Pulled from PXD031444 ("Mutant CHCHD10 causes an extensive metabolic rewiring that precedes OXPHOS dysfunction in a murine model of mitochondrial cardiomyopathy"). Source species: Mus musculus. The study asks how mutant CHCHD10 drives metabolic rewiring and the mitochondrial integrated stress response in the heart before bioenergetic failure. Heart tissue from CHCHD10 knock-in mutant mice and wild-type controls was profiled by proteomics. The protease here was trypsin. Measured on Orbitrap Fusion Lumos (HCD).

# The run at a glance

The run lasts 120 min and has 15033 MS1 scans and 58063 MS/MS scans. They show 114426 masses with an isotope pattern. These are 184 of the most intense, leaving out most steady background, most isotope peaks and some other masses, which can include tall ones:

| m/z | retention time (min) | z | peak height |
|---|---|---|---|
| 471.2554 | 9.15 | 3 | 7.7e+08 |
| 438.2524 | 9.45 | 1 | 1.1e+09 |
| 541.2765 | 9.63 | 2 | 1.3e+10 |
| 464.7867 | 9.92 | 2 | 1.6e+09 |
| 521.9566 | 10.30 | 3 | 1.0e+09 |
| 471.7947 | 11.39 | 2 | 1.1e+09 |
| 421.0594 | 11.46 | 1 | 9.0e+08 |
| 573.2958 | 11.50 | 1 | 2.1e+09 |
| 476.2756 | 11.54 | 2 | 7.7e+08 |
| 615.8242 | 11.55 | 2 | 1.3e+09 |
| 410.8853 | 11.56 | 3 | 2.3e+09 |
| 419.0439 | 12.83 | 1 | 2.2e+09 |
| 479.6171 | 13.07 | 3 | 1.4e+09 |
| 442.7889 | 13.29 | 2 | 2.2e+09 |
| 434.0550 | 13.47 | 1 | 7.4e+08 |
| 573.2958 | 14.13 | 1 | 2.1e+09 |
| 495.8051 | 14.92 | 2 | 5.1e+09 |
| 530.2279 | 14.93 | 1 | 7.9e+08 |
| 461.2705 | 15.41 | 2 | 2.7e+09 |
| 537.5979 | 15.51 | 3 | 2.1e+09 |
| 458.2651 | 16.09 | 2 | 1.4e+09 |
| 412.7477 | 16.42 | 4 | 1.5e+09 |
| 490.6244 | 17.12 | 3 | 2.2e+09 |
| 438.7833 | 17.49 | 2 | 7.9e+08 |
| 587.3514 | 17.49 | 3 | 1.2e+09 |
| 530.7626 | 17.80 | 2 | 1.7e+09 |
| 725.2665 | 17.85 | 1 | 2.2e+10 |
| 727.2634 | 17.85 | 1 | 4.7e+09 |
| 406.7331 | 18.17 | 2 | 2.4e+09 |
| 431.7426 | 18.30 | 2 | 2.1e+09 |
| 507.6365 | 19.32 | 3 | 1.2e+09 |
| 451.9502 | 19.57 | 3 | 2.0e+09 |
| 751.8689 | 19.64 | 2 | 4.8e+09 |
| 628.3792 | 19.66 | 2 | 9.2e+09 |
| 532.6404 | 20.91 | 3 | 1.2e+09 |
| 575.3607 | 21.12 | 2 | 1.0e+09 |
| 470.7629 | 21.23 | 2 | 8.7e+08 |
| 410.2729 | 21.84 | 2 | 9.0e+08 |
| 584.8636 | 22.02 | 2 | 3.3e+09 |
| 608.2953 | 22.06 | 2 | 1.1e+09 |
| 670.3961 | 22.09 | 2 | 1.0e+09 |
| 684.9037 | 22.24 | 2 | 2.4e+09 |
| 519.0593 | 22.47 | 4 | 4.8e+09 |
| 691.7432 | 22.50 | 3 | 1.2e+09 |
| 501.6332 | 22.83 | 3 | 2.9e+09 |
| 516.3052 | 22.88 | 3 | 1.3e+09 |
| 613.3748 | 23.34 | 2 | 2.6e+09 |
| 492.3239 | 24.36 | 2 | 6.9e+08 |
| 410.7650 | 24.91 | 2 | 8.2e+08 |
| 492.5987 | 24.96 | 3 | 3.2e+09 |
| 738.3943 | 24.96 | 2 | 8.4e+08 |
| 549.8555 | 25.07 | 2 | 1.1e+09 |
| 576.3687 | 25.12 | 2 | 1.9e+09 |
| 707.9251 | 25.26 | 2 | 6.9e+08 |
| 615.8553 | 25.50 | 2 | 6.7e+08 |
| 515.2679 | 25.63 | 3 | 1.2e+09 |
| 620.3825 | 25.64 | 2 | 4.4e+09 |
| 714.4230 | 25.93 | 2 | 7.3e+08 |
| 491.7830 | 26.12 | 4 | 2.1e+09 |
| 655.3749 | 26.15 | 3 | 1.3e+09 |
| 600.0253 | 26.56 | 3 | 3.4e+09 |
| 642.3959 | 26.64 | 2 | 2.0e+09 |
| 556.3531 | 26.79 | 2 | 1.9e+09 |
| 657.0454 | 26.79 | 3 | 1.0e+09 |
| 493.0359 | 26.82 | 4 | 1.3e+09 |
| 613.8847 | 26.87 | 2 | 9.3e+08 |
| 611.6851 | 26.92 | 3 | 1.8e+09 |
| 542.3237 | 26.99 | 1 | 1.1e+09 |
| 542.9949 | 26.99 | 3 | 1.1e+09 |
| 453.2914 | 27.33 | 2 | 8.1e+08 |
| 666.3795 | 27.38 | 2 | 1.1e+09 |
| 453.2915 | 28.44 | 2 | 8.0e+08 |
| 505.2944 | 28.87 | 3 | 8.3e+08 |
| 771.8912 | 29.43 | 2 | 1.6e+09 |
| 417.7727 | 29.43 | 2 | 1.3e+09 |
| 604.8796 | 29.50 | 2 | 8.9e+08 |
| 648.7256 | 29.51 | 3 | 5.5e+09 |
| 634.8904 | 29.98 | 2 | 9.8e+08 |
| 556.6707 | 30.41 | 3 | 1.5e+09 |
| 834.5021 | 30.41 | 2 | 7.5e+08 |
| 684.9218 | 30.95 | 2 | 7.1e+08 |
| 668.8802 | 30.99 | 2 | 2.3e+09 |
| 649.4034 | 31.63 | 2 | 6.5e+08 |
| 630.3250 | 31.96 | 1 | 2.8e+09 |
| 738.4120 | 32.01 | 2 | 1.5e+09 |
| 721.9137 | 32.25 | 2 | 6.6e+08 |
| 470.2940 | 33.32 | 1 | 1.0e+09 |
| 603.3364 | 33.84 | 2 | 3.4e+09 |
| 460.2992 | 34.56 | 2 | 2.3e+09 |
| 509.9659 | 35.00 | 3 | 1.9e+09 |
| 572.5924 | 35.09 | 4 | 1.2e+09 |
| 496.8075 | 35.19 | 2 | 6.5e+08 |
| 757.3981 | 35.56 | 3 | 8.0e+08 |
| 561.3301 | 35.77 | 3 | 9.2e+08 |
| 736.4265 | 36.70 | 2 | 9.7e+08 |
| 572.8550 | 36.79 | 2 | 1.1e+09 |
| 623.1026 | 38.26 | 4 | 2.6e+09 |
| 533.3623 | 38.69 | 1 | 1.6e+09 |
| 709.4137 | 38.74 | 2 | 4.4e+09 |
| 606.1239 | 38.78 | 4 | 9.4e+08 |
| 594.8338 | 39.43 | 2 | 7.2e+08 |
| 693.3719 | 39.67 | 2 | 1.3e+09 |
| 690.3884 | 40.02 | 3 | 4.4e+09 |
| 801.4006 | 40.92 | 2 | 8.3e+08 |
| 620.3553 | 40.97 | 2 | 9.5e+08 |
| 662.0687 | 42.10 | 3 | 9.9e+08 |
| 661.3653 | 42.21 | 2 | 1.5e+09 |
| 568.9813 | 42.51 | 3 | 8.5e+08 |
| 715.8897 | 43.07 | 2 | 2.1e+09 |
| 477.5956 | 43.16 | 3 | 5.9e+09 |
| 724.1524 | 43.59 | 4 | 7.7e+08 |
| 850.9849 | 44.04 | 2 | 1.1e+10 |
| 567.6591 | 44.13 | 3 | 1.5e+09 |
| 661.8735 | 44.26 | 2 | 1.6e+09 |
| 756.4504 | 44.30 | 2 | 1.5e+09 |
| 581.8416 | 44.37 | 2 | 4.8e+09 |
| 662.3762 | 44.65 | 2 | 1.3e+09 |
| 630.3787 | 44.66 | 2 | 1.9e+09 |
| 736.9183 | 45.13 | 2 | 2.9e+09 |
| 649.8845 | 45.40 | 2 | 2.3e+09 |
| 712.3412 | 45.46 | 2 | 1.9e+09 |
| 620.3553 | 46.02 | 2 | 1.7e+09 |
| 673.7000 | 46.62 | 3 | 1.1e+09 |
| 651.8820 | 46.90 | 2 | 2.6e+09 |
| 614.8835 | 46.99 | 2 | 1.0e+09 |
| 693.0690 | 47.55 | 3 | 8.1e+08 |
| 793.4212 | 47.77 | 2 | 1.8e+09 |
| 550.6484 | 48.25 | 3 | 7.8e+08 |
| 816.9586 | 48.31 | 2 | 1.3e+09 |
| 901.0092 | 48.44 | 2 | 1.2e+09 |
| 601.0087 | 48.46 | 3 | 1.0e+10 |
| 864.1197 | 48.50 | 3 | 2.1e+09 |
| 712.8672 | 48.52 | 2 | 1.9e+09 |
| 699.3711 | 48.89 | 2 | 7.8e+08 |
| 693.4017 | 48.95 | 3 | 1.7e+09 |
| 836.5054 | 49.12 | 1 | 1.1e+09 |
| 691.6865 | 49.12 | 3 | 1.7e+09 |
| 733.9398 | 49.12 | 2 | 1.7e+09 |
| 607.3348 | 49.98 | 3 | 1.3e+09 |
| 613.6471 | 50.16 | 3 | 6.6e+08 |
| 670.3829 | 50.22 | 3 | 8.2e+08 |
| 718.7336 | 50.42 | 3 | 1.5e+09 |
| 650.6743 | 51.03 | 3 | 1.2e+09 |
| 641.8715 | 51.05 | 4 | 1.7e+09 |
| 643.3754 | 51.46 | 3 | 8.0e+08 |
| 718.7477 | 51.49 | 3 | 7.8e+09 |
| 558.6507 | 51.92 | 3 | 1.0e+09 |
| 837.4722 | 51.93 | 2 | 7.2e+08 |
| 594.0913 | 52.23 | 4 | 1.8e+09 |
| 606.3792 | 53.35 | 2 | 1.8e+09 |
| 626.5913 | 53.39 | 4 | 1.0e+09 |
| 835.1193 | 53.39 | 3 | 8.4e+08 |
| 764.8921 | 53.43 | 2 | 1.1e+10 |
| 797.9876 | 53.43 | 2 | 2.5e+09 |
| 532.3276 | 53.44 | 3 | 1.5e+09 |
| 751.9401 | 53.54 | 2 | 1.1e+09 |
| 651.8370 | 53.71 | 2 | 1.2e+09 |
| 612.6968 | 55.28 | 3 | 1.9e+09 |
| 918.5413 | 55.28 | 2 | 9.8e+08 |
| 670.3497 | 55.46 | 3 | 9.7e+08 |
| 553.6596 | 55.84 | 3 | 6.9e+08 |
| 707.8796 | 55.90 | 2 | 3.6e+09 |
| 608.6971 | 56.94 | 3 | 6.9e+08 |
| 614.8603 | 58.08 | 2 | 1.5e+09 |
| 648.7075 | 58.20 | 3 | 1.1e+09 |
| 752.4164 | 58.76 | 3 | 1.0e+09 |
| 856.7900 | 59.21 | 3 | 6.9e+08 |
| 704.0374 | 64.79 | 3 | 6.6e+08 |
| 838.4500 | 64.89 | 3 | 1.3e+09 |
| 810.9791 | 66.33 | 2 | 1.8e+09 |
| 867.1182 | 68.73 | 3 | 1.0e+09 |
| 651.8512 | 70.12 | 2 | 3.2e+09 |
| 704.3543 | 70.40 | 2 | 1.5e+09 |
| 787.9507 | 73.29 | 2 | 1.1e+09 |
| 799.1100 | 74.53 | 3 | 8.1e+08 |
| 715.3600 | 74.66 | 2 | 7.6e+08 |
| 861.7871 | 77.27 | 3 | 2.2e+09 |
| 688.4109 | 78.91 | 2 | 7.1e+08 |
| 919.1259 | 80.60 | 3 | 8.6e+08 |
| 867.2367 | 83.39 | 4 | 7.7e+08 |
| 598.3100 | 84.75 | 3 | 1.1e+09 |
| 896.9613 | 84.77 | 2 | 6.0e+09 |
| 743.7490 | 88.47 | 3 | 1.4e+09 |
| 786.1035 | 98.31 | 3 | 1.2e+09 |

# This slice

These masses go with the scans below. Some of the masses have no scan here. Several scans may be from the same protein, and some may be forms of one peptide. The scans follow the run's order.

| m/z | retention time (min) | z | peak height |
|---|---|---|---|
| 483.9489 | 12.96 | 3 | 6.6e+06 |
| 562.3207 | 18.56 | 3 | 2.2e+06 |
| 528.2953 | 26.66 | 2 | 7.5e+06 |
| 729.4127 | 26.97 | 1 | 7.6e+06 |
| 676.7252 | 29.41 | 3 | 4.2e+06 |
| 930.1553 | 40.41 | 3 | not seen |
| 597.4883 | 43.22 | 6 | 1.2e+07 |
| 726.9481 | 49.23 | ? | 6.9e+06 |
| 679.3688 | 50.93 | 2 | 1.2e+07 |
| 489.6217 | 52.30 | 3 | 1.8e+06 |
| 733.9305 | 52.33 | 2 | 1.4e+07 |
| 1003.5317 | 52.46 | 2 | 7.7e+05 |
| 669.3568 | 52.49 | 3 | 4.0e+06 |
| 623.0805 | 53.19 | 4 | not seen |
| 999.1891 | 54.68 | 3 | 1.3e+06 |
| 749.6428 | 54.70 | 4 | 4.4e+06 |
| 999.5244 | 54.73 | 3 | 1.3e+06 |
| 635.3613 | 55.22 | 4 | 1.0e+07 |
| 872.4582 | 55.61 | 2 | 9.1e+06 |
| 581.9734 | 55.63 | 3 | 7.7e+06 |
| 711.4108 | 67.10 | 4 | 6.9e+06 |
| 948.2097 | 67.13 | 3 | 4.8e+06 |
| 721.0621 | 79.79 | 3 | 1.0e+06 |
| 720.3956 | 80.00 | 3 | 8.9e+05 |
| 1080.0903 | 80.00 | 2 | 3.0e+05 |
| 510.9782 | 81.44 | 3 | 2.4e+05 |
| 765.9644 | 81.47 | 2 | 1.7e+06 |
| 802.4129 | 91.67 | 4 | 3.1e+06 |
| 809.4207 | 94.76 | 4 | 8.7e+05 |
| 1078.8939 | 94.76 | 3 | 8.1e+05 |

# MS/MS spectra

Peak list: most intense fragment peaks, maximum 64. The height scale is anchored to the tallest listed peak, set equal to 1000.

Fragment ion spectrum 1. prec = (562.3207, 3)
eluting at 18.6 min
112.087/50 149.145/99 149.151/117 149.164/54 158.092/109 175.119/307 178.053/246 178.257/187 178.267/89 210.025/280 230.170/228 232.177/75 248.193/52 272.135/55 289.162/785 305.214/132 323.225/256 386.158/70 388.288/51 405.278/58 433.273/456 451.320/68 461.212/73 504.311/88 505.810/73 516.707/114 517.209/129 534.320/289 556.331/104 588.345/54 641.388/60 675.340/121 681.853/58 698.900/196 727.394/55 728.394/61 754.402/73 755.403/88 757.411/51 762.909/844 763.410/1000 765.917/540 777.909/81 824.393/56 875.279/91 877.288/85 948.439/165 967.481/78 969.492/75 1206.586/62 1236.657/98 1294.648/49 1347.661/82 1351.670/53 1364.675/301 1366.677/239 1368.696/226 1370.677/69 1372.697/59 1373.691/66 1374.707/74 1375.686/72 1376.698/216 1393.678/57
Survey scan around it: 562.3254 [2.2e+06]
ID: (tmtpro)-K(tmtpro)GSETLGDGGR - high, 99%
Assignments: 175.119 -> y1; 289.162 -> y3; 461.212 -> y5; 675.340 -> y7; 948.439 -> y10; 505.810 -> b4²⁺; 556.331 -> b5²⁺; 641.388 -> b7²⁺; 698.900 -> b8²⁺; 158.092 -> y1-NH3; 272.135 -> y3-NH3; 112.087 -> imm R-NH3; 305.214 -> whole tag

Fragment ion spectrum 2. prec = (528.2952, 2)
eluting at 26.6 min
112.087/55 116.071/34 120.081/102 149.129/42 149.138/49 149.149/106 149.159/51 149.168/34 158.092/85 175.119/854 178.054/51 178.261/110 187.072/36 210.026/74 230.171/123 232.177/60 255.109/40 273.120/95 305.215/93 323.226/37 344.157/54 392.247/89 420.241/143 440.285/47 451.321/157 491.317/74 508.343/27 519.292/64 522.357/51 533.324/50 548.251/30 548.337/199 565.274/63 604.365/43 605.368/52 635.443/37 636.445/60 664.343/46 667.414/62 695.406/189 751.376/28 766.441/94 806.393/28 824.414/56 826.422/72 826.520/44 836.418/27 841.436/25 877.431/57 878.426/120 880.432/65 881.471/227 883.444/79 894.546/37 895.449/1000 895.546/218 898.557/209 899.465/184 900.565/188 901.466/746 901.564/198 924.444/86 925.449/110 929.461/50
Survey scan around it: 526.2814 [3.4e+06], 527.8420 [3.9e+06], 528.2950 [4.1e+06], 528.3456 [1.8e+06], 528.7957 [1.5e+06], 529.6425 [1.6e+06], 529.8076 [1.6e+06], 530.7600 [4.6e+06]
ID: (tmtpro)-SVGFADR - high, 99%
Assignments: 175.119 -> y1; 565.274 -> y5; 664.343 -> y6; 392.247 -> b1; 491.317 -> b2; 548.337 -> b3; 695.406 -> b4; 766.441 -> b5; 881.471 -> b6; 158.092 -> y1-NH3; 273.120 -> y2-NH3; 344.157 -> y3-NH3; 548.251 -> y5-NH3; 667.414 -> a4; 519.292 -> p-H2O²⁺; 112.087 -> imm R-NH3; 120.081 -> imm F; 305.215 -> whole tag

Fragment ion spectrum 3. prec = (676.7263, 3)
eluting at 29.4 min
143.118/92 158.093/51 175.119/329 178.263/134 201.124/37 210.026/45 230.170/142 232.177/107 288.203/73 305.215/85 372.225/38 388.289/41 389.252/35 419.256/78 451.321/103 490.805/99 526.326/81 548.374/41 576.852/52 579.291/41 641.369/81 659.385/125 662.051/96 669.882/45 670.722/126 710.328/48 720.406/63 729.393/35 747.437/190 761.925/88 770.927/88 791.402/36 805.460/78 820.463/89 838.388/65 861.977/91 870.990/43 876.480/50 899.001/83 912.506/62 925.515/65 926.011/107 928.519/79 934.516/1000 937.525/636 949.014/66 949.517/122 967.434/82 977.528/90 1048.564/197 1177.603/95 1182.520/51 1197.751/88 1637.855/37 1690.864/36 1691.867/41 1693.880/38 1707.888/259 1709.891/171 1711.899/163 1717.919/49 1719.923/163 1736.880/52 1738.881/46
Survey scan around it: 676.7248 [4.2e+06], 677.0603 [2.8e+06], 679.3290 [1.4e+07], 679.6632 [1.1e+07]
ID: (tmtpro)-NK(tmtpro)EATEGTTVTLR - high, 99%
Assignments: 175.119 -> y1; 288.203 -> y2; 389.252 -> y3; 747.437 -> y7; 876.480 -> y8; 977.528 -> y9; 1048.564 -> y10; 1177.603 -> y11; 805.460 -> y12²⁺; 419.256 -> b1; 490.805 -> b3²⁺; 526.326 -> b4²⁺; 576.852 -> b5²⁺; 641.369 -> b6²⁺; 669.882 -> b7²⁺; 720.406 -> b8²⁺; 770.927 -> b9²⁺; 820.463 -> b10²⁺; 870.990 -> b11²⁺; 158.093 -> y1-NH3; 372.225 -> y3-NH3; 761.925 -> b9-H2O²⁺; 861.977 -> b11-H2O²⁺; 670.722 -> p-H2O³⁺; 305.215 -> whole tag

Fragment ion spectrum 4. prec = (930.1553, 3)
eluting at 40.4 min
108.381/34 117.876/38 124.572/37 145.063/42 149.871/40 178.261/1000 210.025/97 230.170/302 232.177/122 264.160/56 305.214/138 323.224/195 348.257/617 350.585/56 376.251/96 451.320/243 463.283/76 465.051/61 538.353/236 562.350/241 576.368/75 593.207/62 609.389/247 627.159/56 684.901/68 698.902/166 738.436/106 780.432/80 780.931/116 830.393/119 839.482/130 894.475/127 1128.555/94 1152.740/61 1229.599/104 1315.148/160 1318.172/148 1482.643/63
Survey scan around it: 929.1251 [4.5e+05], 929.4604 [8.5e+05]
ID: (tmtpro)-ASLK(tmtpro)DSGEYTC(cam)ETEASK(tmtpro) - high, 99%
Assignments: 451.320 -> y1; 538.353 -> y2; 609.389 -> y3; 738.436 -> y4; 839.482 -> y5; 1128.555 -> y7; 1229.599 -> y8; 376.251 -> b1; 463.283 -> b2; 576.368 -> b3; 562.350 -> b5²⁺; 698.902 -> b8²⁺; 780.432 -> b9²⁺; 348.257 -> a1; 305.214 -> whole tag; 780.931 -> b9²⁺ iso1

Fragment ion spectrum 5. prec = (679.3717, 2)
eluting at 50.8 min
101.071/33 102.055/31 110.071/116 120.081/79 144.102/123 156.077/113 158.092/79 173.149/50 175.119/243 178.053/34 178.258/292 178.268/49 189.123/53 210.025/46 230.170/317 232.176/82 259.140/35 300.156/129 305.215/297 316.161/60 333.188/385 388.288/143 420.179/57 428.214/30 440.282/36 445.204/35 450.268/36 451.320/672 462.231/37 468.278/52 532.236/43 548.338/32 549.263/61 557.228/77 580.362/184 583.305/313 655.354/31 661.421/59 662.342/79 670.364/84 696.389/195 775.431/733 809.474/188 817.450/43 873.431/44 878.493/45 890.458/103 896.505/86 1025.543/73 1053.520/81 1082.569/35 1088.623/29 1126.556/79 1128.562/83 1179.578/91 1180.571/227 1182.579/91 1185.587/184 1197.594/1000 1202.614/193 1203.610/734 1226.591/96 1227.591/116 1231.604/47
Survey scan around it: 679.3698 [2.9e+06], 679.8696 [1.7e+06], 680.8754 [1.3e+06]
ID: (tmtpro)-YDLLSEGTR - high, 99%
Assignments: 175.119 -> y1; 333.188 -> y3; 462.231 -> y4; 549.263 -> y5; 662.342 -> y6; 775.431 -> y7; 890.458 -> y8; 468.278 -> b1; 583.305 -> b2; 696.389 -> b3; 809.474 -> b4; 896.505 -> b5; 1025.543 -> b6; 1082.569 -> b7; 158.092 -> y1-NH3; 259.140 -> y2-NH3; 316.161 -> y3-NH3; 445.204 -> y4-NH3; 532.236 -> y5-NH3; 873.431 -> y8-NH3; 878.493 -> b5-H2O; 440.282 -> a1; 670.364 -> p-H2O²⁺; 102.055 -> imm E; 305.215 -> whole tag

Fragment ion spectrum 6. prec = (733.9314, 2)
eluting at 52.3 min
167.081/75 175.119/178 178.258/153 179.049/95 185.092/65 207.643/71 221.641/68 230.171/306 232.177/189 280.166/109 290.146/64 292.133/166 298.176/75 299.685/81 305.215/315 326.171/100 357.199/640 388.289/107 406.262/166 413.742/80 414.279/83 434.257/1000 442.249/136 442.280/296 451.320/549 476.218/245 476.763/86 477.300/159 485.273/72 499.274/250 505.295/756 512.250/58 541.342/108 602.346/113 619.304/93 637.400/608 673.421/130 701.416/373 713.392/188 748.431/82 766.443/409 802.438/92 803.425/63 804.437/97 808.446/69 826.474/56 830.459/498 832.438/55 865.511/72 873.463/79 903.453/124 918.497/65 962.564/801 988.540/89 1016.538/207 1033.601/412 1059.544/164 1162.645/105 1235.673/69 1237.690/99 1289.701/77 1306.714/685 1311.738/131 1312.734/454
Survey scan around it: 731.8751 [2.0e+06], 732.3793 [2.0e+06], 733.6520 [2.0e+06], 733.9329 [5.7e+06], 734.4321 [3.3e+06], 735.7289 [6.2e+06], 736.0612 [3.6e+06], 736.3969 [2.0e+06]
ID: (tmtpro)-EAPVEWK(tmtpro) - high, 99%
Assignments: 451.320 -> y1; 637.400 -> y2; 766.443 -> y3; 865.511 -> y4; 962.564 -> y5; 1033.601 -> y6; 434.257 -> b1; 505.295 -> b2; 602.346 -> b3; 701.416 -> b4; 830.459 -> b5; 1016.538 -> b6; 748.431 -> y3-H2O; 406.262 -> a1; 477.300 -> a2; 673.421 -> a4; 988.540 -> a6; 326.171 -> internal-PVE; 512.250 -> internal-PVEW; 305.215 -> whole tag
Further peaks fit a co-eluting peptide: (tmtpro)-HVGDLGNVTAGK(tmtpro)DGVANVSIEDR (4+, m/z 733.65): 175.119 -> y1; 290.146 -> y2; 541.342 -> b2; 619.304 -> y5; 713.392 -> b4; 826.474 -> b5; 903.453 -> y8; 1059.544 -> y10

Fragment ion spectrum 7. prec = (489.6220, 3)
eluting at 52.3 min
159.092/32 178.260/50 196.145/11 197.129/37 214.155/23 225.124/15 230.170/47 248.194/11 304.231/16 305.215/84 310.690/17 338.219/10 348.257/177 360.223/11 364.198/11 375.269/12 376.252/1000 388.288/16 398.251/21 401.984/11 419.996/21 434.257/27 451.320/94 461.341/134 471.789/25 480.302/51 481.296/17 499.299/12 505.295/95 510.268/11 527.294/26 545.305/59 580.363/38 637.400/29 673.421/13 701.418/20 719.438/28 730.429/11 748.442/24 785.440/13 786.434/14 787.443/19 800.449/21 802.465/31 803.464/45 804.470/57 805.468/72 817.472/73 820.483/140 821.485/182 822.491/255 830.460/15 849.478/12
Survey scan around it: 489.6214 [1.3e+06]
Same neutral mass as scan 6, at another charge and at about the same time. The peaks in common include that scan's b1, b2, b4, b5, y1 and y2.
ID: (tmtpro)-EAPVEWK(tmtpro) - fairly high, 90%
Assignments: 451.320 -> y1; 637.400 -> y2; 434.257 -> b1; 505.295 -> b2; 701.418 -> b4; 830.460 -> b5; 310.690 -> y2-NH3²⁺; 673.421 -> a4; 802.465 -> a5; 159.092 -> imm W; 305.215 -> whole tag

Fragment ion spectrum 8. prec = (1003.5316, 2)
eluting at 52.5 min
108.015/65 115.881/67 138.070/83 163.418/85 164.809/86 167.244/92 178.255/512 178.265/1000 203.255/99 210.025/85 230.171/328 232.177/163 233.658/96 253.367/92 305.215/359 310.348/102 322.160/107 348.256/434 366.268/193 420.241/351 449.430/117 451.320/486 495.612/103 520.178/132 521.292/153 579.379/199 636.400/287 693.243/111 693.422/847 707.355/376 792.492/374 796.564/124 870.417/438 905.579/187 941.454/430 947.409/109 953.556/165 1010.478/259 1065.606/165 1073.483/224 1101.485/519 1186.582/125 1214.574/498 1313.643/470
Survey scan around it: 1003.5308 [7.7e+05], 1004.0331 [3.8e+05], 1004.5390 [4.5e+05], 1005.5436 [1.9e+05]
ID: (tmtpro)-DTGEYAC(cam)LVGGQK(tmtpro) - high, 99%
Assignments: 451.320 -> y1; 579.379 -> y2; 636.400 -> y3; 693.422 -> y4; 792.492 -> y5; 905.579 -> y6; 1065.606 -> y7; 420.241 -> b1; 521.292 -> b2; 707.355 -> b4; 870.417 -> b5; 941.454 -> b6; 1101.485 -> b7; 1214.574 -> b8; 1313.643 -> b9; 1186.582 -> a8; 305.215 -> whole tag

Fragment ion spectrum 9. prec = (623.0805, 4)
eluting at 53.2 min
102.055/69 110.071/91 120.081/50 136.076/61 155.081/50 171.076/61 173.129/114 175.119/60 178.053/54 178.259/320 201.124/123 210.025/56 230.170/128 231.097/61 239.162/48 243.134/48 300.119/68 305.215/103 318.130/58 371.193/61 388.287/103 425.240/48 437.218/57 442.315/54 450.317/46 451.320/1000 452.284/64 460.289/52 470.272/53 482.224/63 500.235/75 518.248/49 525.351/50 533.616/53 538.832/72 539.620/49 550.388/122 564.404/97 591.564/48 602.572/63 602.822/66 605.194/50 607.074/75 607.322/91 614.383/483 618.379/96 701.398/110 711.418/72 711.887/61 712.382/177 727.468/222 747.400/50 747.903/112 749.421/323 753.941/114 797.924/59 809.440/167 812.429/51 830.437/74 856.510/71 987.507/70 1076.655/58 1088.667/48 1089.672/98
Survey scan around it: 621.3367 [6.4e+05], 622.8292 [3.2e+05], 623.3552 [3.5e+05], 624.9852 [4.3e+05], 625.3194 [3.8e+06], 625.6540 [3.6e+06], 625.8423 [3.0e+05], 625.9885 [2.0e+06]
ID: (tmtpro)-FIEDLRSQEATEGTM(ox)ATLR selected as M+1 - low, 60%
Assignments: 175.119 -> y1; 460.289 -> y4; 607.322 -> y5; 452.284 -> b1; 809.440 -> b4; 711.887 -> b9²⁺; 747.400 -> b10²⁺; 797.924 -> b11²⁺; 701.398 -> y7-CH4SO; 830.437 -> y8-CH4SO; 102.055 -> imm E; 120.081 -> imm F; 305.215 -> whole tag; 712.382 -> b9²⁺ iso1; 747.903 -> b10²⁺ iso1

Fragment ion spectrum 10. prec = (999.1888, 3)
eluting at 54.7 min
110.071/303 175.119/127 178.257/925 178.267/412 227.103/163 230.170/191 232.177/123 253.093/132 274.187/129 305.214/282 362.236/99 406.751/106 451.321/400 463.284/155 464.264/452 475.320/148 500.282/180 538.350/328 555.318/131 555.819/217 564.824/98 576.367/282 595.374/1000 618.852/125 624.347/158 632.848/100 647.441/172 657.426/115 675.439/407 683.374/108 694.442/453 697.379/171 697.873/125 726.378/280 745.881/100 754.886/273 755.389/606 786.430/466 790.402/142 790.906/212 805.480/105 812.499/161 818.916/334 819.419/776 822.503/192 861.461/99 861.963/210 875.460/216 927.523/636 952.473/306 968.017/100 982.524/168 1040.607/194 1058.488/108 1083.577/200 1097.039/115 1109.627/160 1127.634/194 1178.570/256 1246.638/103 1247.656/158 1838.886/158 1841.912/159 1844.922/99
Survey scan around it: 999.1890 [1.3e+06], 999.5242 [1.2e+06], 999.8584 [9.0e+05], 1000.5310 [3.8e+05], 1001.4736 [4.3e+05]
ID: (tmtpro)-GLTVHDLSHEDAGLYTC(cam)QVGSK(tmtpro) - high, 99%
Assignments: 451.321 -> y1; 538.350 -> y2; 595.374 -> y3; 694.442 -> y4; 822.503 -> y5; 982.524 -> y6; 1083.577 -> y7; 1246.638 -> y8; 362.236 -> b1; 475.320 -> b2; 576.367 -> b3; 675.439 -> b4; 812.499 -> b5; 406.751 -> b5²⁺; 927.523 -> b6; 464.264 -> b6²⁺; 1040.607 -> b7; 1127.634 -> b8; 632.848 -> b9²⁺; 697.379 -> b10²⁺; 754.886 -> b11²⁺; 790.402 -> b12²⁺; 818.916 -> b13²⁺; 875.460 -> b14²⁺; 805.480 -> y5-NH3; 657.426 -> b4-H2O; 1109.627 -> b8-H2O; 555.318 -> b8-H2O²⁺; 745.881 -> b11-H2O²⁺; 647.441 -> a4; 253.093 -> internal-HD; 110.071 -> imm H; 305.214 -> whole tag; 790.906 -> b12²⁺ iso1

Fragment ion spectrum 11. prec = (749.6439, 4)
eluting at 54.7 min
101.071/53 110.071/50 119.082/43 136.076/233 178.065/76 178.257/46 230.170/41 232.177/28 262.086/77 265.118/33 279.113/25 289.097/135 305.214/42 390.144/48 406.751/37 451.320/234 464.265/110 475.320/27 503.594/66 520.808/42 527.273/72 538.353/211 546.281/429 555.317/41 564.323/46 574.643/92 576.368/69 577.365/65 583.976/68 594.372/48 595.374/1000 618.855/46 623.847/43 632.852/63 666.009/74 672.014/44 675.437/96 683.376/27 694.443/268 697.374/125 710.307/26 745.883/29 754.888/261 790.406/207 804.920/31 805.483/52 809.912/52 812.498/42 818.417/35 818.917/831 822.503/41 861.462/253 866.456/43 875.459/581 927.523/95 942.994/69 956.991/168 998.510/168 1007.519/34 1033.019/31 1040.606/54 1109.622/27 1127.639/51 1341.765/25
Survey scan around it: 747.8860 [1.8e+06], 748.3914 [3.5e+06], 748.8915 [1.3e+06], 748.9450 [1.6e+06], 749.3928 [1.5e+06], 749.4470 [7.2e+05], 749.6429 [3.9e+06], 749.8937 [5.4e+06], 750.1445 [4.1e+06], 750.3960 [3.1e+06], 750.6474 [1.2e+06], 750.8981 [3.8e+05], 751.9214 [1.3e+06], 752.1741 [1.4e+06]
Same neutral mass as scan 10, in a different charge state and at about the same time. Recurring here: scan 10's b12²⁺, b13²⁺, b14²⁺, y1, y2, y3, y4 and y5.
ID: (tmtpro)-GLTVHDLSHEDAGLYTC(cam)QVGSK(tmtpro) - high, 99%
Assignments: 451.320 -> y1; 538.353 -> y2; 595.374 -> y3; 694.443 -> y4; 822.503 -> y5; 475.320 -> b2; 576.368 -> b3; 675.437 -> b4; 812.498 -> b5; 406.751 -> b5²⁺; 927.523 -> b6; 464.265 -> b6²⁺; 1040.606 -> b7; 520.808 -> b7²⁺; 1127.639 -> b8; 564.323 -> b8²⁺; 632.852 -> b9²⁺; 697.374 -> b10²⁺; 754.888 -> b11²⁺; 503.594 -> b11³⁺; 790.406 -> b12²⁺; 527.273 -> b12³⁺; 818.917 -> b13²⁺; 546.281 -> b13³⁺; 875.459 -> b14²⁺; 583.976 -> b14³⁺; 956.991 -> b15²⁺; 1007.519 -> b16²⁺; 672.014 -> b16³⁺; 577.365 -> y3-H2O; 1109.622 -> b8-H2O; 555.317 -> b8-H2O²⁺; 623.847 -> b9-H2O²⁺; 745.883 -> b11-H2O²⁺; 809.912 -> b13-H2O²⁺; 866.456 -> b14-H2O²⁺; 998.510 -> b16-H2O²⁺; 262.086 -> internal-TC(cam); 265.118 -> internal-YT; 289.097 -> internal-C(cam)Q; 390.144 -> internal-TC(cam)Q; 101.071 -> imm Q; 110.071 -> imm H; 136.076 -> imm Y; 305.214 -> whole tag

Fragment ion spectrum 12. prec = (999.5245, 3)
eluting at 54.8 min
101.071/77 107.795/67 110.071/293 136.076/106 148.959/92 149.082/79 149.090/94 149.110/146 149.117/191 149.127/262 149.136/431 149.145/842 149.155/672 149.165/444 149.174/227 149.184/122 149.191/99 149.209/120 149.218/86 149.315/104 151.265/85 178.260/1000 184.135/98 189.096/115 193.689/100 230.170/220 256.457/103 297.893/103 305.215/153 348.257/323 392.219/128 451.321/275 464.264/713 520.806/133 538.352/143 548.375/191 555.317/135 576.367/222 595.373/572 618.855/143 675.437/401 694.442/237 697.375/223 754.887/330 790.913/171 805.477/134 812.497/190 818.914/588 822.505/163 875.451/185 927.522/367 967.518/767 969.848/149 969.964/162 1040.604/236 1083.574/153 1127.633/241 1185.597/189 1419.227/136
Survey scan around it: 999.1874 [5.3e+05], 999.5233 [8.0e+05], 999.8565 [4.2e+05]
ID: (tmtpro)-GLTVHDLSHEDAGLYTC(cam)QVGSK(tmtpro) selected as M+1 - high, 99%
Assignments: 451.321 -> y1; 538.352 -> y2; 595.373 -> y3; 694.442 -> y4; 822.505 -> y5; 1083.574 -> y7; 576.367 -> b3; 675.437 -> b4; 812.497 -> b5; 927.522 -> b6; 464.264 -> b6²⁺; 1040.604 -> b7; 520.806 -> b7²⁺; 1127.633 -> b8; 697.375 -> b10²⁺; 754.887 -> b11²⁺; 818.914 -> b13²⁺; 875.451 -> b14²⁺; 805.477 -> y5-NH3; 969.964 -> y15-NH3²⁺; 555.317 -> b8-H2O²⁺; 548.375 -> a3; 101.071 -> imm Q; 110.071 -> imm H; 136.076 -> imm Y; 305.215 -> whole tag

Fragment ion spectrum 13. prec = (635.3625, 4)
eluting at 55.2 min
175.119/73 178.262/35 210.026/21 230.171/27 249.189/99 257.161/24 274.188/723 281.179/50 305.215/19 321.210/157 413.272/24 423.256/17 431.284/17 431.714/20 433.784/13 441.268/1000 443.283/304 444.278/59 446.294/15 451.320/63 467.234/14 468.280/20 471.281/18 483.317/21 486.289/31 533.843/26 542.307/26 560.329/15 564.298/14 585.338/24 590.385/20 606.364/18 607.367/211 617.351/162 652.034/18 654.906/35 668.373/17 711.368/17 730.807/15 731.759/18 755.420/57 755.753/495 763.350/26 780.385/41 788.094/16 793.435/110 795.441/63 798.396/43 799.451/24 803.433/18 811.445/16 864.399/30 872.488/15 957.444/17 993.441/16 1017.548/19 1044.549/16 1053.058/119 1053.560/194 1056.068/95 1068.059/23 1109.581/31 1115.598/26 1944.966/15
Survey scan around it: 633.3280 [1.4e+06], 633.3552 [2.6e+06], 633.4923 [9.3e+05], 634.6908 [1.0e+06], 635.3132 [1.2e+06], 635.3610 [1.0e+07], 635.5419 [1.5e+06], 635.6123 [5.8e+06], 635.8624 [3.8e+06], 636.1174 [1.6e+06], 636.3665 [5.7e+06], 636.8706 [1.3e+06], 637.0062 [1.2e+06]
ID: (tmtpro)-EK(tmtpro)VTLEC(cam)ELSRPVDVR - high, 99%
Assignments: 175.119 -> y1; 274.188 -> y2; 585.338 -> y5; 471.281 -> y8²⁺; 433.784 -> b2²⁺; 483.317 -> b3²⁺; 533.843 -> b4²⁺; 590.385 -> b5²⁺; 654.906 -> b6²⁺; 652.034 -> b11³⁺; 755.753 -> b14³⁺; 257.161 -> y2-NH3; 811.445 -> y7-NH3; 305.215 -> whole tag

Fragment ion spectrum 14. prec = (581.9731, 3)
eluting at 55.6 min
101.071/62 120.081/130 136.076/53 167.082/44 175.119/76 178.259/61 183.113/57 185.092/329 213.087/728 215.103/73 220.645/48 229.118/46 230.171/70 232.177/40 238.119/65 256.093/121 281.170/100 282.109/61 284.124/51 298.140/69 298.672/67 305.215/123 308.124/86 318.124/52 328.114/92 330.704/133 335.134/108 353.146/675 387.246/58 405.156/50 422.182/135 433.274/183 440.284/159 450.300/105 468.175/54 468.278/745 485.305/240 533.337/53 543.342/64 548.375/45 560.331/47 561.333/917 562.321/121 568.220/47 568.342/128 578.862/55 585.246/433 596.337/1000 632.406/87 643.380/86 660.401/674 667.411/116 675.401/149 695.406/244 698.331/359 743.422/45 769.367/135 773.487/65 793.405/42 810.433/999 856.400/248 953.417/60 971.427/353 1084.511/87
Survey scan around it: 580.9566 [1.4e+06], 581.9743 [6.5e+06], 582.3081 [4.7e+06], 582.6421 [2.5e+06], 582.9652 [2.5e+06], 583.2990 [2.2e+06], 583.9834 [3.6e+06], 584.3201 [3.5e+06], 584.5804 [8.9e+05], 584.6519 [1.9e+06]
ID: (tmtpro)-GAQVLDSAIYSC(cam)R - high, 99%
Assignments: 175.119 -> y1; 422.182 -> y3; 585.246 -> y4; 698.331 -> y5; 769.367 -> y6; 856.400 -> y7; 971.427 -> y8; 1084.511 -> y9; 433.274 -> b2; 561.333 -> b3; 660.401 -> b4; 773.487 -> b5; 318.124 -> y2-NH3; 405.156 -> y3-NH3; 568.220 -> y4-NH3; 284.124 -> y4-H2O²⁺; 953.417 -> y8-H2O; 643.380 -> b4-NH3; 533.337 -> a3; 632.406 -> a4; 101.071 -> imm Q; 136.076 -> imm Y; 305.215 -> whole tag

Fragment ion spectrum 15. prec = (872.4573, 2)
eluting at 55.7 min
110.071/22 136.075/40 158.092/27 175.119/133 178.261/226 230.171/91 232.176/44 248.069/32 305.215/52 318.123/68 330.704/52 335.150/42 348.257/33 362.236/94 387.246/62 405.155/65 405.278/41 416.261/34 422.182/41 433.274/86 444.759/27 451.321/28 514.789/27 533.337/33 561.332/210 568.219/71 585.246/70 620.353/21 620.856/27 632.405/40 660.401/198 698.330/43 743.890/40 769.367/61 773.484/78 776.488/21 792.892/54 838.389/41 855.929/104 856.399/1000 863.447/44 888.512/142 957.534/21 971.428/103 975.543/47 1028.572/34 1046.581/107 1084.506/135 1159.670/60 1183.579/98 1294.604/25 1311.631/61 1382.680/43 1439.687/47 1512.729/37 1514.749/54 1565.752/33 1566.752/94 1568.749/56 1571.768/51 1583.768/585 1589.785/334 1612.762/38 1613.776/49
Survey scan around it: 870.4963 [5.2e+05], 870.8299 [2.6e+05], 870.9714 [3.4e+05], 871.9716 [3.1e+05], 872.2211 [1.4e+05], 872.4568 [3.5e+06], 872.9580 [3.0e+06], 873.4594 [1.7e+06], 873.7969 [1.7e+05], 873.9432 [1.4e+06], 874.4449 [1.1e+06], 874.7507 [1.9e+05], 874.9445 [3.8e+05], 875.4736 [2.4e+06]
The same neutral mass as scan 14, in a different charge state and at about the same time. Recurring here: scan 14's y1, y3, y4, y5, y6, y7, y8 and y9.
ID: (tmtpro)-GAQVLDSAIYSC(cam)R - high, 99%
Assignments: 175.119 -> y1; 335.150 -> y2; 422.182 -> y3; 585.246 -> y4; 698.330 -> y5; 769.367 -> y6; 856.399 -> y7; 971.428 -> y8; 1084.506 -> y9; 1183.579 -> y10; 1311.631 -> y11; 1382.680 -> y12; 362.236 -> b1; 433.274 -> b2; 561.332 -> b3; 660.401 -> b4; 773.484 -> b5; 888.512 -> b6; 975.543 -> b7; 1046.581 -> b8; 1159.670 -> b9; 158.092 -> y1-NH3; 318.123 -> y2-NH3; 405.155 -> y3-NH3; 568.219 -> y4-NH3; 838.389 -> y7-H2O; 1294.604 -> y11-NH3; 957.534 -> b7-H2O; 1028.572 -> b8-H2O; 405.278 -> a2; 533.337 -> a3; 632.405 -> a4; 863.447 -> p-H2O²⁺; 248.069 -> internal-SC(cam); 136.075 -> imm Y; 305.215 -> whole tag

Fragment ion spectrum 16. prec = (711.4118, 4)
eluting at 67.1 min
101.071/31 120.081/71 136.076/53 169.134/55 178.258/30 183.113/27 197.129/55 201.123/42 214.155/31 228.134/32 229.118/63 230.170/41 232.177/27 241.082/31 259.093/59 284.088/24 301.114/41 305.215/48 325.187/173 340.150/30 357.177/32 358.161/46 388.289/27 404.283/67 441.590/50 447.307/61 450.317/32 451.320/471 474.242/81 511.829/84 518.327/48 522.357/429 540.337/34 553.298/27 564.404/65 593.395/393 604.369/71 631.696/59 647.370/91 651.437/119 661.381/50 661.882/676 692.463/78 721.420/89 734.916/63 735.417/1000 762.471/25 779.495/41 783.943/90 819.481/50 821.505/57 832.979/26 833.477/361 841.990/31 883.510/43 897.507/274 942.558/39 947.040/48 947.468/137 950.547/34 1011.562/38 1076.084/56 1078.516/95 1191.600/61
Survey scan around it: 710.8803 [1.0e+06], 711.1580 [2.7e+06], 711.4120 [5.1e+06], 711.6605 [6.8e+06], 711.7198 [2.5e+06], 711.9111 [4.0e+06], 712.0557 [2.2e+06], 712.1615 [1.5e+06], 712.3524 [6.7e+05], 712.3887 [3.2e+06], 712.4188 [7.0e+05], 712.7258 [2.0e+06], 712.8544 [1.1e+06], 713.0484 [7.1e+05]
ID: (tmtpro)-VGK(tmtpro)EGQDFPVQVEEVAAK(tmtpro) - high, 99%
Assignments: 451.320 -> y1; 522.357 -> y2; 593.395 -> y3; 692.463 -> y4; 821.505 -> y5; 950.547 -> y6; 404.283 -> b1; 447.307 -> b3²⁺; 511.829 -> b4²⁺; 540.337 -> b5²⁺; 604.369 -> b6²⁺; 661.882 -> b7²⁺; 735.417 -> b8²⁺; 783.943 -> b9²⁺; 833.477 -> b10²⁺; 897.507 -> b11²⁺; 947.040 -> b12²⁺; 1011.562 -> b13²⁺; 1076.084 -> b14²⁺; 169.134 -> internal-PV-CO; 197.129 -> internal-PV; 201.123 -> internal-VE-CO; 228.134 -> internal-VQ; 229.118 -> internal-VE; 241.082 -> internal-EE-H2O; 259.093 -> internal-EE; 301.114 -> internal-GQD; 325.187 -> internal-PVQ; 340.150 -> internal-VEE-H2O; 357.177 -> internal-QVE; 358.161 -> internal-VEE; 553.298 -> internal-PVQVE; 101.071 -> imm Q; 120.081 -> imm F; 305.215 -> whole tag

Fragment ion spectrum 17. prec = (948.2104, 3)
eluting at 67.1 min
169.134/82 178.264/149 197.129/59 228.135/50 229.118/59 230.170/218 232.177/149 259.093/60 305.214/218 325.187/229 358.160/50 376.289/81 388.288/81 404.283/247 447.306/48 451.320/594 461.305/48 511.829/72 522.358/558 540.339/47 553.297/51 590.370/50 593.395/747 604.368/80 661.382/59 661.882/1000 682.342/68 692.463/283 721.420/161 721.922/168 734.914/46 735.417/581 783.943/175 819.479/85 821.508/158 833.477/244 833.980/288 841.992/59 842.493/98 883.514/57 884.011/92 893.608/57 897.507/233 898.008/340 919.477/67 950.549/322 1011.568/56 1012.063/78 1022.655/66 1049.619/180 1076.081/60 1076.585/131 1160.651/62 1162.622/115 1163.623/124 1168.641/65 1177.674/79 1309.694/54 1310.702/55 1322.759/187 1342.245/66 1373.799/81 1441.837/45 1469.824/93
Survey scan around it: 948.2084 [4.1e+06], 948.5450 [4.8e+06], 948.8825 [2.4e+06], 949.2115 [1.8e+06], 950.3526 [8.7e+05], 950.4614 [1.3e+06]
Same neutral mass as scan 16, at another charge and at about the same time. The peaks in common include scan 16's b13²⁺, b14²⁺, y1, y2, y3, y4, y5 and y6.
ID: (tmtpro)-VGK(tmtpro)EGQDFPVQVEEVAAK(tmtpro) - high, 99%
Assignments: 451.320 -> y1; 522.358 -> y2; 593.395 -> y3; 692.463 -> y4; 821.508 -> y5; 950.549 -> y6; 1049.619 -> y7; 1177.674 -> y8; 1373.799 -> y10; 404.283 -> b1; 461.305 -> b2; 893.608 -> b3; 447.306 -> b3²⁺; 1022.655 -> b4; 511.829 -> b4²⁺; 540.339 -> b5²⁺; 604.368 -> b6²⁺; 1322.759 -> b7; 661.882 -> b7²⁺; 1469.824 -> b8; 735.417 -> b8²⁺; 783.943 -> b9²⁺; 833.477 -> b10²⁺; 897.507 -> b11²⁺; 1011.568 -> b13²⁺; 1076.081 -> b14²⁺; 1160.651 -> y8-NH3; 376.289 -> a1; 1441.837 -> a8; 169.134 -> internal-PV-CO; 197.129 -> internal-PV; 228.135 -> internal-VQ; 229.118 -> internal-VE; 259.093 -> internal-EE; 325.187 -> internal-PVQ; 358.160 -> internal-VEE; 553.297 -> internal-PVQVE; 682.342 -> internal-PVQVEE; 305.214 -> whole tag; 833.980 -> b10²⁺ iso1; 898.008 -> b11²⁺ iso1; 1012.063 -> b13²⁺ iso1; 1076.585 -> b14²⁺ iso1

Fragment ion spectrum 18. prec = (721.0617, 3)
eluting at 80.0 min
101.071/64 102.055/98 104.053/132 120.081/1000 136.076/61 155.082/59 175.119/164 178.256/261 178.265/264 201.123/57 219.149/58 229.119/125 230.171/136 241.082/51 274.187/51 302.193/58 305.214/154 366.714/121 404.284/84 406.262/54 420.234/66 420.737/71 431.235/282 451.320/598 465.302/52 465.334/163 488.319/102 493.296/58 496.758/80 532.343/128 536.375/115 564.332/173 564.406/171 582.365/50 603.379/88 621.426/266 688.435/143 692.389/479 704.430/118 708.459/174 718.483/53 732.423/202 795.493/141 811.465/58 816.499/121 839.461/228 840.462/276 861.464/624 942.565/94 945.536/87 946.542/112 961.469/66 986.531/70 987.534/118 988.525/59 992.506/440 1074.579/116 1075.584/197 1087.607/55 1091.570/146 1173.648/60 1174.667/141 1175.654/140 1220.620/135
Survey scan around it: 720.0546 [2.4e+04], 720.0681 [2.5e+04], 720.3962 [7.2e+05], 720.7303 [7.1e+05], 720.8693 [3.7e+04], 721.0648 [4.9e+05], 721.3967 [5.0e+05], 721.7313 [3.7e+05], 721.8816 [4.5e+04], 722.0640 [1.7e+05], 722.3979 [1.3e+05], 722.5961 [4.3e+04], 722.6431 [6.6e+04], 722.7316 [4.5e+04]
ID: (tmtpro)-TSAQFFVEEQSITIVR selected as M+2 - high, 99%
Assignments: 175.119 -> y1; 274.187 -> y2; 488.319 -> y4; 688.435 -> y6; 816.499 -> y7; 945.536 -> y8; 1074.579 -> y9; 1173.648 -> y10; 406.262 -> b1; 493.296 -> b2; 564.332 -> b3; 692.389 -> b4; 839.461 -> b5; 986.531 -> b6; 465.302 -> a2; 811.465 -> a5; 101.071 -> imm Q; 102.055 -> imm E; 120.081 -> imm F; 305.214 -> whole tag; 840.462 -> b5 iso1; 946.542 -> y8 iso1; 987.534 -> b6 iso1; 1075.584 -> y9 iso1

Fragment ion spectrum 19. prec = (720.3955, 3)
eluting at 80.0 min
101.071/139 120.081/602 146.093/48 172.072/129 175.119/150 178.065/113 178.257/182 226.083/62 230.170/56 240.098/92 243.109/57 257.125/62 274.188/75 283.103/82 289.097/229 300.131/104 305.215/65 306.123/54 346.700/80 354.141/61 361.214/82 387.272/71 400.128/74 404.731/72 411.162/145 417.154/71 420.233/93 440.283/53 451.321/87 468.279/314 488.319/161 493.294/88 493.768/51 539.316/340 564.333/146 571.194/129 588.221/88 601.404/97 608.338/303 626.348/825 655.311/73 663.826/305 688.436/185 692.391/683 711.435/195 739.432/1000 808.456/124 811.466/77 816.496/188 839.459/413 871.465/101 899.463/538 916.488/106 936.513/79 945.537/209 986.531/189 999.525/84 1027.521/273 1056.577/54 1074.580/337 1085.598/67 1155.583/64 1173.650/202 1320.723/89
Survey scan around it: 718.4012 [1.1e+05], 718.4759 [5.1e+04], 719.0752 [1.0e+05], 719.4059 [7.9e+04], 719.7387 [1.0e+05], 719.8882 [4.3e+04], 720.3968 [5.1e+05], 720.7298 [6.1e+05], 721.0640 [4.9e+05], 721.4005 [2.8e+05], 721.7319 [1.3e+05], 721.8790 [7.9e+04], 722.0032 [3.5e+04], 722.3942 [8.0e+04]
ID: (tmtpro)-TSAQFFVEEQSITIVR - high, 99%
Assignments: 175.119 -> y1; 274.188 -> y2; 387.272 -> y3; 488.319 -> y4; 601.404 -> y5; 688.436 -> y6; 816.496 -> y7; 945.537 -> y8; 1074.580 -> y9; 1173.650 -> y10; 1320.723 -> y11; 493.294 -> b2; 564.333 -> b3; 692.391 -> b4; 839.459 -> b5; 986.531 -> b6; 1085.598 -> b7; 1056.577 -> y9-H2O; 811.466 -> a5; 101.071 -> imm Q; 120.081 -> imm F; 305.215 -> whole tag

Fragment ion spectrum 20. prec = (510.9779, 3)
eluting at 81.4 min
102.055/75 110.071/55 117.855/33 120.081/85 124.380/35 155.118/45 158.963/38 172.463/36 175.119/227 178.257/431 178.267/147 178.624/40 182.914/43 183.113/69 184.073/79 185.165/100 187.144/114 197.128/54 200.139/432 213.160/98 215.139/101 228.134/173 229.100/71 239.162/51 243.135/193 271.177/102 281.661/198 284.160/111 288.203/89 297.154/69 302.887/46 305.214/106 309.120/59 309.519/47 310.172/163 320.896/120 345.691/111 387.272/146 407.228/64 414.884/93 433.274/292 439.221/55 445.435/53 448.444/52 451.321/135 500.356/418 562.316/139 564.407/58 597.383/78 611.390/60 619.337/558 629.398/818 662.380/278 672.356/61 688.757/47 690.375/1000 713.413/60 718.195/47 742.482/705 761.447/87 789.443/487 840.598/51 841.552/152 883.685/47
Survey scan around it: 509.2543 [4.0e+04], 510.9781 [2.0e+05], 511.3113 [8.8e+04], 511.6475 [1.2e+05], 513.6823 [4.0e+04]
ID: (tmtpro)-QEGAVLELVIR - high, 99%
Assignments: 175.119 -> y1; 288.203 -> y2; 387.272 -> y3; 500.356 -> y4; 629.398 -> y5; 742.482 -> y6; 841.552 -> y7; 433.274 -> b1; 562.316 -> b2; 619.337 -> b3; 690.375 -> b4; 789.443 -> b5; 271.177 -> y2-NH3; 611.390 -> y5-H2O; 662.380 -> a4; 761.447 -> a5; 185.165 -> internal-VL-CO; 213.160 -> internal-VL; 215.139 -> internal-LE-CO; 228.134 -> internal-GAV; 243.135 -> internal-LE; 102.055 -> imm E; 305.214 -> whole tag

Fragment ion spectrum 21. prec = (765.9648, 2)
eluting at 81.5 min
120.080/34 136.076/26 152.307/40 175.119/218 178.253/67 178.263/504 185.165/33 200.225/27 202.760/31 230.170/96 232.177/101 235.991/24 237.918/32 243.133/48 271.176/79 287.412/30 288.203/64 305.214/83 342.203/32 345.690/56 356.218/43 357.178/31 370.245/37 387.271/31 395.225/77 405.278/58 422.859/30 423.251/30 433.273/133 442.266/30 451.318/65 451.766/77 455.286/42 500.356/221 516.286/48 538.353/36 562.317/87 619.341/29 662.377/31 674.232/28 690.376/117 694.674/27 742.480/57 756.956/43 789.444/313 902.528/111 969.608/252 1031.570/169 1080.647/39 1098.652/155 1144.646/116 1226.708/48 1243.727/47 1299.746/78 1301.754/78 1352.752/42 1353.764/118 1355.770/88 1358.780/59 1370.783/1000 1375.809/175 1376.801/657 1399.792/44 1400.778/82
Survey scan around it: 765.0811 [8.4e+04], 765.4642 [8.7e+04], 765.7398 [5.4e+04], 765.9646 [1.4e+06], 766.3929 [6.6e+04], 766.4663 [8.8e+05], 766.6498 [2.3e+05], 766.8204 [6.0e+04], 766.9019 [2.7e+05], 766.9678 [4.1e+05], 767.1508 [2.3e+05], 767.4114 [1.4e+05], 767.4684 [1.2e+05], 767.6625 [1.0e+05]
The same neutral mass as scan 20, at another charge and at about the same time. The peaks in common include scan 20's b3, b4, b5, y1, y2, y3, y4 and y6.
ID: (tmtpro)-QEGAVLELVIR - high, 99%
Assignments: 175.119 -> y1; 288.203 -> y2; 387.271 -> y3; 500.356 -> y4; 742.480 -> y6; 969.608 -> y9; 1098.652 -> y10; 433.273 -> b1; 562.317 -> b2; 619.341 -> b3; 690.376 -> b4; 789.444 -> b5; 902.528 -> b6; 1031.570 -> b7; 1144.646 -> b8; 1243.727 -> b9; 271.176 -> y2-NH3; 370.245 -> y3-NH3; 1080.647 -> y10-H2O; 405.278 -> a1; 662.377 -> a4; 756.956 -> p-H2O²⁺; 342.203 -> internal-VLE; 356.218 -> internal-LEL; 357.178 -> internal-EGAV; 455.286 -> internal-VLEL; 305.214 -> whole tag

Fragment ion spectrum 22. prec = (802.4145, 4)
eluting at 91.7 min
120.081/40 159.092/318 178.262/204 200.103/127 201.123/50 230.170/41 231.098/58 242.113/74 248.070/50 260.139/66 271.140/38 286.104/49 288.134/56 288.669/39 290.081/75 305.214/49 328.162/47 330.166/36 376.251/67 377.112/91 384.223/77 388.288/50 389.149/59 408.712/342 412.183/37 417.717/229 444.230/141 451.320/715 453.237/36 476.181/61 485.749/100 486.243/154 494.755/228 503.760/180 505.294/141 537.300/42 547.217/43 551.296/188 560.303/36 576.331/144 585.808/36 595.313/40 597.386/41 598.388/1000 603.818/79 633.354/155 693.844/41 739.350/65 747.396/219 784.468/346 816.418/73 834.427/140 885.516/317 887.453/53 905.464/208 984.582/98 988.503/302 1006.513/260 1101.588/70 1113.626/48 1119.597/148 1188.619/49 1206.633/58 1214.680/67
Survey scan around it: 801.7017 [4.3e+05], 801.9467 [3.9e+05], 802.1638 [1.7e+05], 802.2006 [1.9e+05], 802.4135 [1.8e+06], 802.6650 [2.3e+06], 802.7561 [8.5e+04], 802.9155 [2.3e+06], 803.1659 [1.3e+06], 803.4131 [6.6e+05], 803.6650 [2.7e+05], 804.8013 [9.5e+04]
ID: (tmtpro)-AEAGNSATLSC(cam)EVAQAQTEVTWFK(tmtpro) - high, 99%
Assignments: 451.320 -> y1; 598.388 -> y2; 784.468 -> y3; 885.516 -> y4; 984.582 -> y5; 1113.626 -> y6; 1214.680 -> y7; 376.251 -> b1; 505.294 -> b2; 576.331 -> b3; 633.354 -> b4; 747.396 -> b5; 834.427 -> b6; 905.464 -> b7; 1006.513 -> b8; 1119.597 -> b9; 1206.633 -> b10; 384.223 -> y3-NH3²⁺; 816.418 -> b6-H2O; 887.453 -> b7-H2O; 988.503 -> b8-H2O; 1101.588 -> b9-H2O; 1188.619 -> b10-H2O; 200.103 -> internal-AQ; 201.123 -> internal-LS; 231.098 -> internal-TE; 248.070 -> internal-SC(cam); 260.139 -> internal-TW-CO; 271.140 -> internal-AQA; 288.134 -> internal-TW; 290.081 -> internal-C(cam)E; 328.162 -> internal-QAQ; 330.166 -> internal-TEV; 377.112 -> internal-SC(cam)E; 389.149 -> internal-C(cam)EV; 476.181 -> internal-SC(cam)EV; 120.081 -> imm F; 159.092 -> imm W; 305.214 -> whole tag

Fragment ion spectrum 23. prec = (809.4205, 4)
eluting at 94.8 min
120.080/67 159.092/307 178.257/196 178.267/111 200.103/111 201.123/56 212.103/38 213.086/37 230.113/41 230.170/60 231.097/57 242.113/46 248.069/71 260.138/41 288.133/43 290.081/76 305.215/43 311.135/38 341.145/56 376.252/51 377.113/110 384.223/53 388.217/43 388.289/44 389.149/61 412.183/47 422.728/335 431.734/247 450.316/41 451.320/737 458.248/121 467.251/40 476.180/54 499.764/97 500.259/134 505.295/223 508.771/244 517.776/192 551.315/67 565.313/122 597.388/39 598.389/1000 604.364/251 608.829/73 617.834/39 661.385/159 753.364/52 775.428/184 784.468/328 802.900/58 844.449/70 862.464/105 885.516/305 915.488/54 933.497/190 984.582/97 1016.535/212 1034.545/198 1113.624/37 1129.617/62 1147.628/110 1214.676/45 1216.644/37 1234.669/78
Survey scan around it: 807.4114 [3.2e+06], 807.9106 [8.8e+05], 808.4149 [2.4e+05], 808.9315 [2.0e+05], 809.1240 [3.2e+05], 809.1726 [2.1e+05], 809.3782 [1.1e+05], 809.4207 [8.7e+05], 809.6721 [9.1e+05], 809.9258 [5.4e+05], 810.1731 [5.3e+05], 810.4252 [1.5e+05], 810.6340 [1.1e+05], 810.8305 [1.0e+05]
ID: (tmtpro)-AEVGNSATLSC(cam)EVAQAQTEVTWFK(tmtpro) - high, 99%
Assignments: 451.320 -> y1; 598.389 -> y2; 784.468 -> y3; 885.516 -> y4; 984.582 -> y5; 1113.624 -> y6; 1214.676 -> y7; 376.252 -> b1; 505.295 -> b2; 604.364 -> b3; 661.385 -> b4; 775.428 -> b5; 862.464 -> b6; 933.497 -> b7; 1034.545 -> b8; 1147.628 -> b9; 1234.669 -> b10; 384.223 -> y3-NH3²⁺; 844.449 -> b6-H2O; 915.488 -> b7-H2O; 1016.535 -> b8-H2O; 1129.617 -> b9-H2O; 1216.644 -> b10-H2O; 200.103 -> internal-AQ; 201.123 -> internal-LS; 212.103 -> internal-QT-H2O; 213.086 -> internal-TE-H2O; 230.113 -> internal-QT; 231.097 -> internal-TE; 248.069 -> internal-SC(cam); 260.138 -> internal-TW-CO; 288.133 -> internal-TW; 290.081 -> internal-C(cam)E; 377.113 -> internal-SC(cam)E; 389.149 -> internal-C(cam)EV; 476.180 -> internal-SC(cam)EV; 120.080 -> imm F; 159.092 -> imm W; 305.215 -> whole tag

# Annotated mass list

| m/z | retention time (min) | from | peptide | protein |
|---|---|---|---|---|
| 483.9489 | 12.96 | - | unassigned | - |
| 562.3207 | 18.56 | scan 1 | (tmtpro)-K(tmtpro)GSETLGDGGR | Obscn |
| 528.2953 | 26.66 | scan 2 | (tmtpro)-SVGFADR | Obscn |
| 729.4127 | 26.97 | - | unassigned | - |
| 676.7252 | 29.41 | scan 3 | (tmtpro)-NK(tmtpro)EATEGTTVTLR | Obscn |
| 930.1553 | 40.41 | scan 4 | (tmtpro)-ASLK(tmtpro)DSGEYTC(cam)ETEASK(tmtpro) | Obscn |
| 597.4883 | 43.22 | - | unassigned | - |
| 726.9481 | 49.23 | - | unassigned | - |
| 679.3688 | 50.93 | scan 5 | (tmtpro)-YDLLSEGTR | Obscn |
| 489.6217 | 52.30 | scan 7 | (tmtpro)-EAPVEWK(tmtpro) | Obscn |
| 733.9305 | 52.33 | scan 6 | (tmtpro)-EAPVEWK(tmtpro) | Obscn |
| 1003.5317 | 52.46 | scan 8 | (tmtpro)-DTGEYAC(cam)LVGGQK(tmtpro) | Obscn |
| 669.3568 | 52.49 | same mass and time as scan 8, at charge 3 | (tmtpro)-DTGEYAC(cam)LVGGQK(tmtpro) | Obscn |
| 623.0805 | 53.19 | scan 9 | (tmtpro)-FIEDLRSQEATEGTM(ox)ATLR selected as M+1 (uncertain) | Obscn, if the peptide is right |
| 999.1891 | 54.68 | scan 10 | (tmtpro)-GLTVHDLSHEDAGLYTC(cam)QVGSK(tmtpro) | Obscn |
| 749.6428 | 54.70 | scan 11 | (tmtpro)-GLTVHDLSHEDAGLYTC(cam)QVGSK(tmtpro) | Obscn |
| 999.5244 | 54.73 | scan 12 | (tmtpro)-GLTVHDLSHEDAGLYTC(cam)QVGSK(tmtpro) selected as M+1 | Obscn |
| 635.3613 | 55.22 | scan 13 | (tmtpro)-EK(tmtpro)VTLEC(cam)ELSRPVDVR | Obscn |
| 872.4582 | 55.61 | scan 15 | (tmtpro)-GAQVLDSAIYSC(cam)R | Obscn |
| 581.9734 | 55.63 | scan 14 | (tmtpro)-GAQVLDSAIYSC(cam)R | Obscn |
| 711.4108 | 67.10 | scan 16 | (tmtpro)-VGK(tmtpro)EGQDFPVQVEEVAAK(tmtpro) | Obscn |
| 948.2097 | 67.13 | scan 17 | (tmtpro)-VGK(tmtpro)EGQDFPVQVEEVAAK(tmtpro) | Obscn |
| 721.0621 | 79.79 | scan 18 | (tmtpro)-TSAQFFVEEQSITIVR selected as M+2 | Obscn |
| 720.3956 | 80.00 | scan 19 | (tmtpro)-TSAQFFVEEQSITIVR | Obscn |
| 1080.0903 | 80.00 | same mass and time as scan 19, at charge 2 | (tmtpro)-TSAQFFVEEQSITIVR | Obscn |
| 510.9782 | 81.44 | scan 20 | (tmtpro)-QEGAVLELVIR | Obscn |
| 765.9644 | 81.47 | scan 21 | (tmtpro)-QEGAVLELVIR | Obscn |
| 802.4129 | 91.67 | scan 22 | (tmtpro)-AEAGNSATLSC(cam)EVAQAQTEVTWFK(tmtpro) | Obscn |
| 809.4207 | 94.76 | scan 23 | (tmtpro)-AEVGNSATLSC(cam)EVAQAQTEVTWFK(tmtpro) | Obscn |
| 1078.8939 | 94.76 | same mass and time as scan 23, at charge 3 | (tmtpro)-AEVGNSATLSC(cam)EVAQAQTEVTWFK(tmtpro) | Obscn |

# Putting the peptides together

- Scans 1, 2, 3, 4, 5, 6, 7, 8, 10, 11, 12, 13, 14, 15, 16, 17, 18, 19, 20, 21, 22 and 23: 15 peptides of Obscurin (Obscn, A2AAJ9). These scans cover residues 1151-1174, 1243-1266, 2213-2243, 2481-2487, 2614-2629, 2800-2815, 3134-3155, 3304-3312, 3320-3336, 3666-3676, 3714-3726, 3732-3738, 4252-4262 and 5080-5092 of its 8886 residues. Scan 9 may belong here too.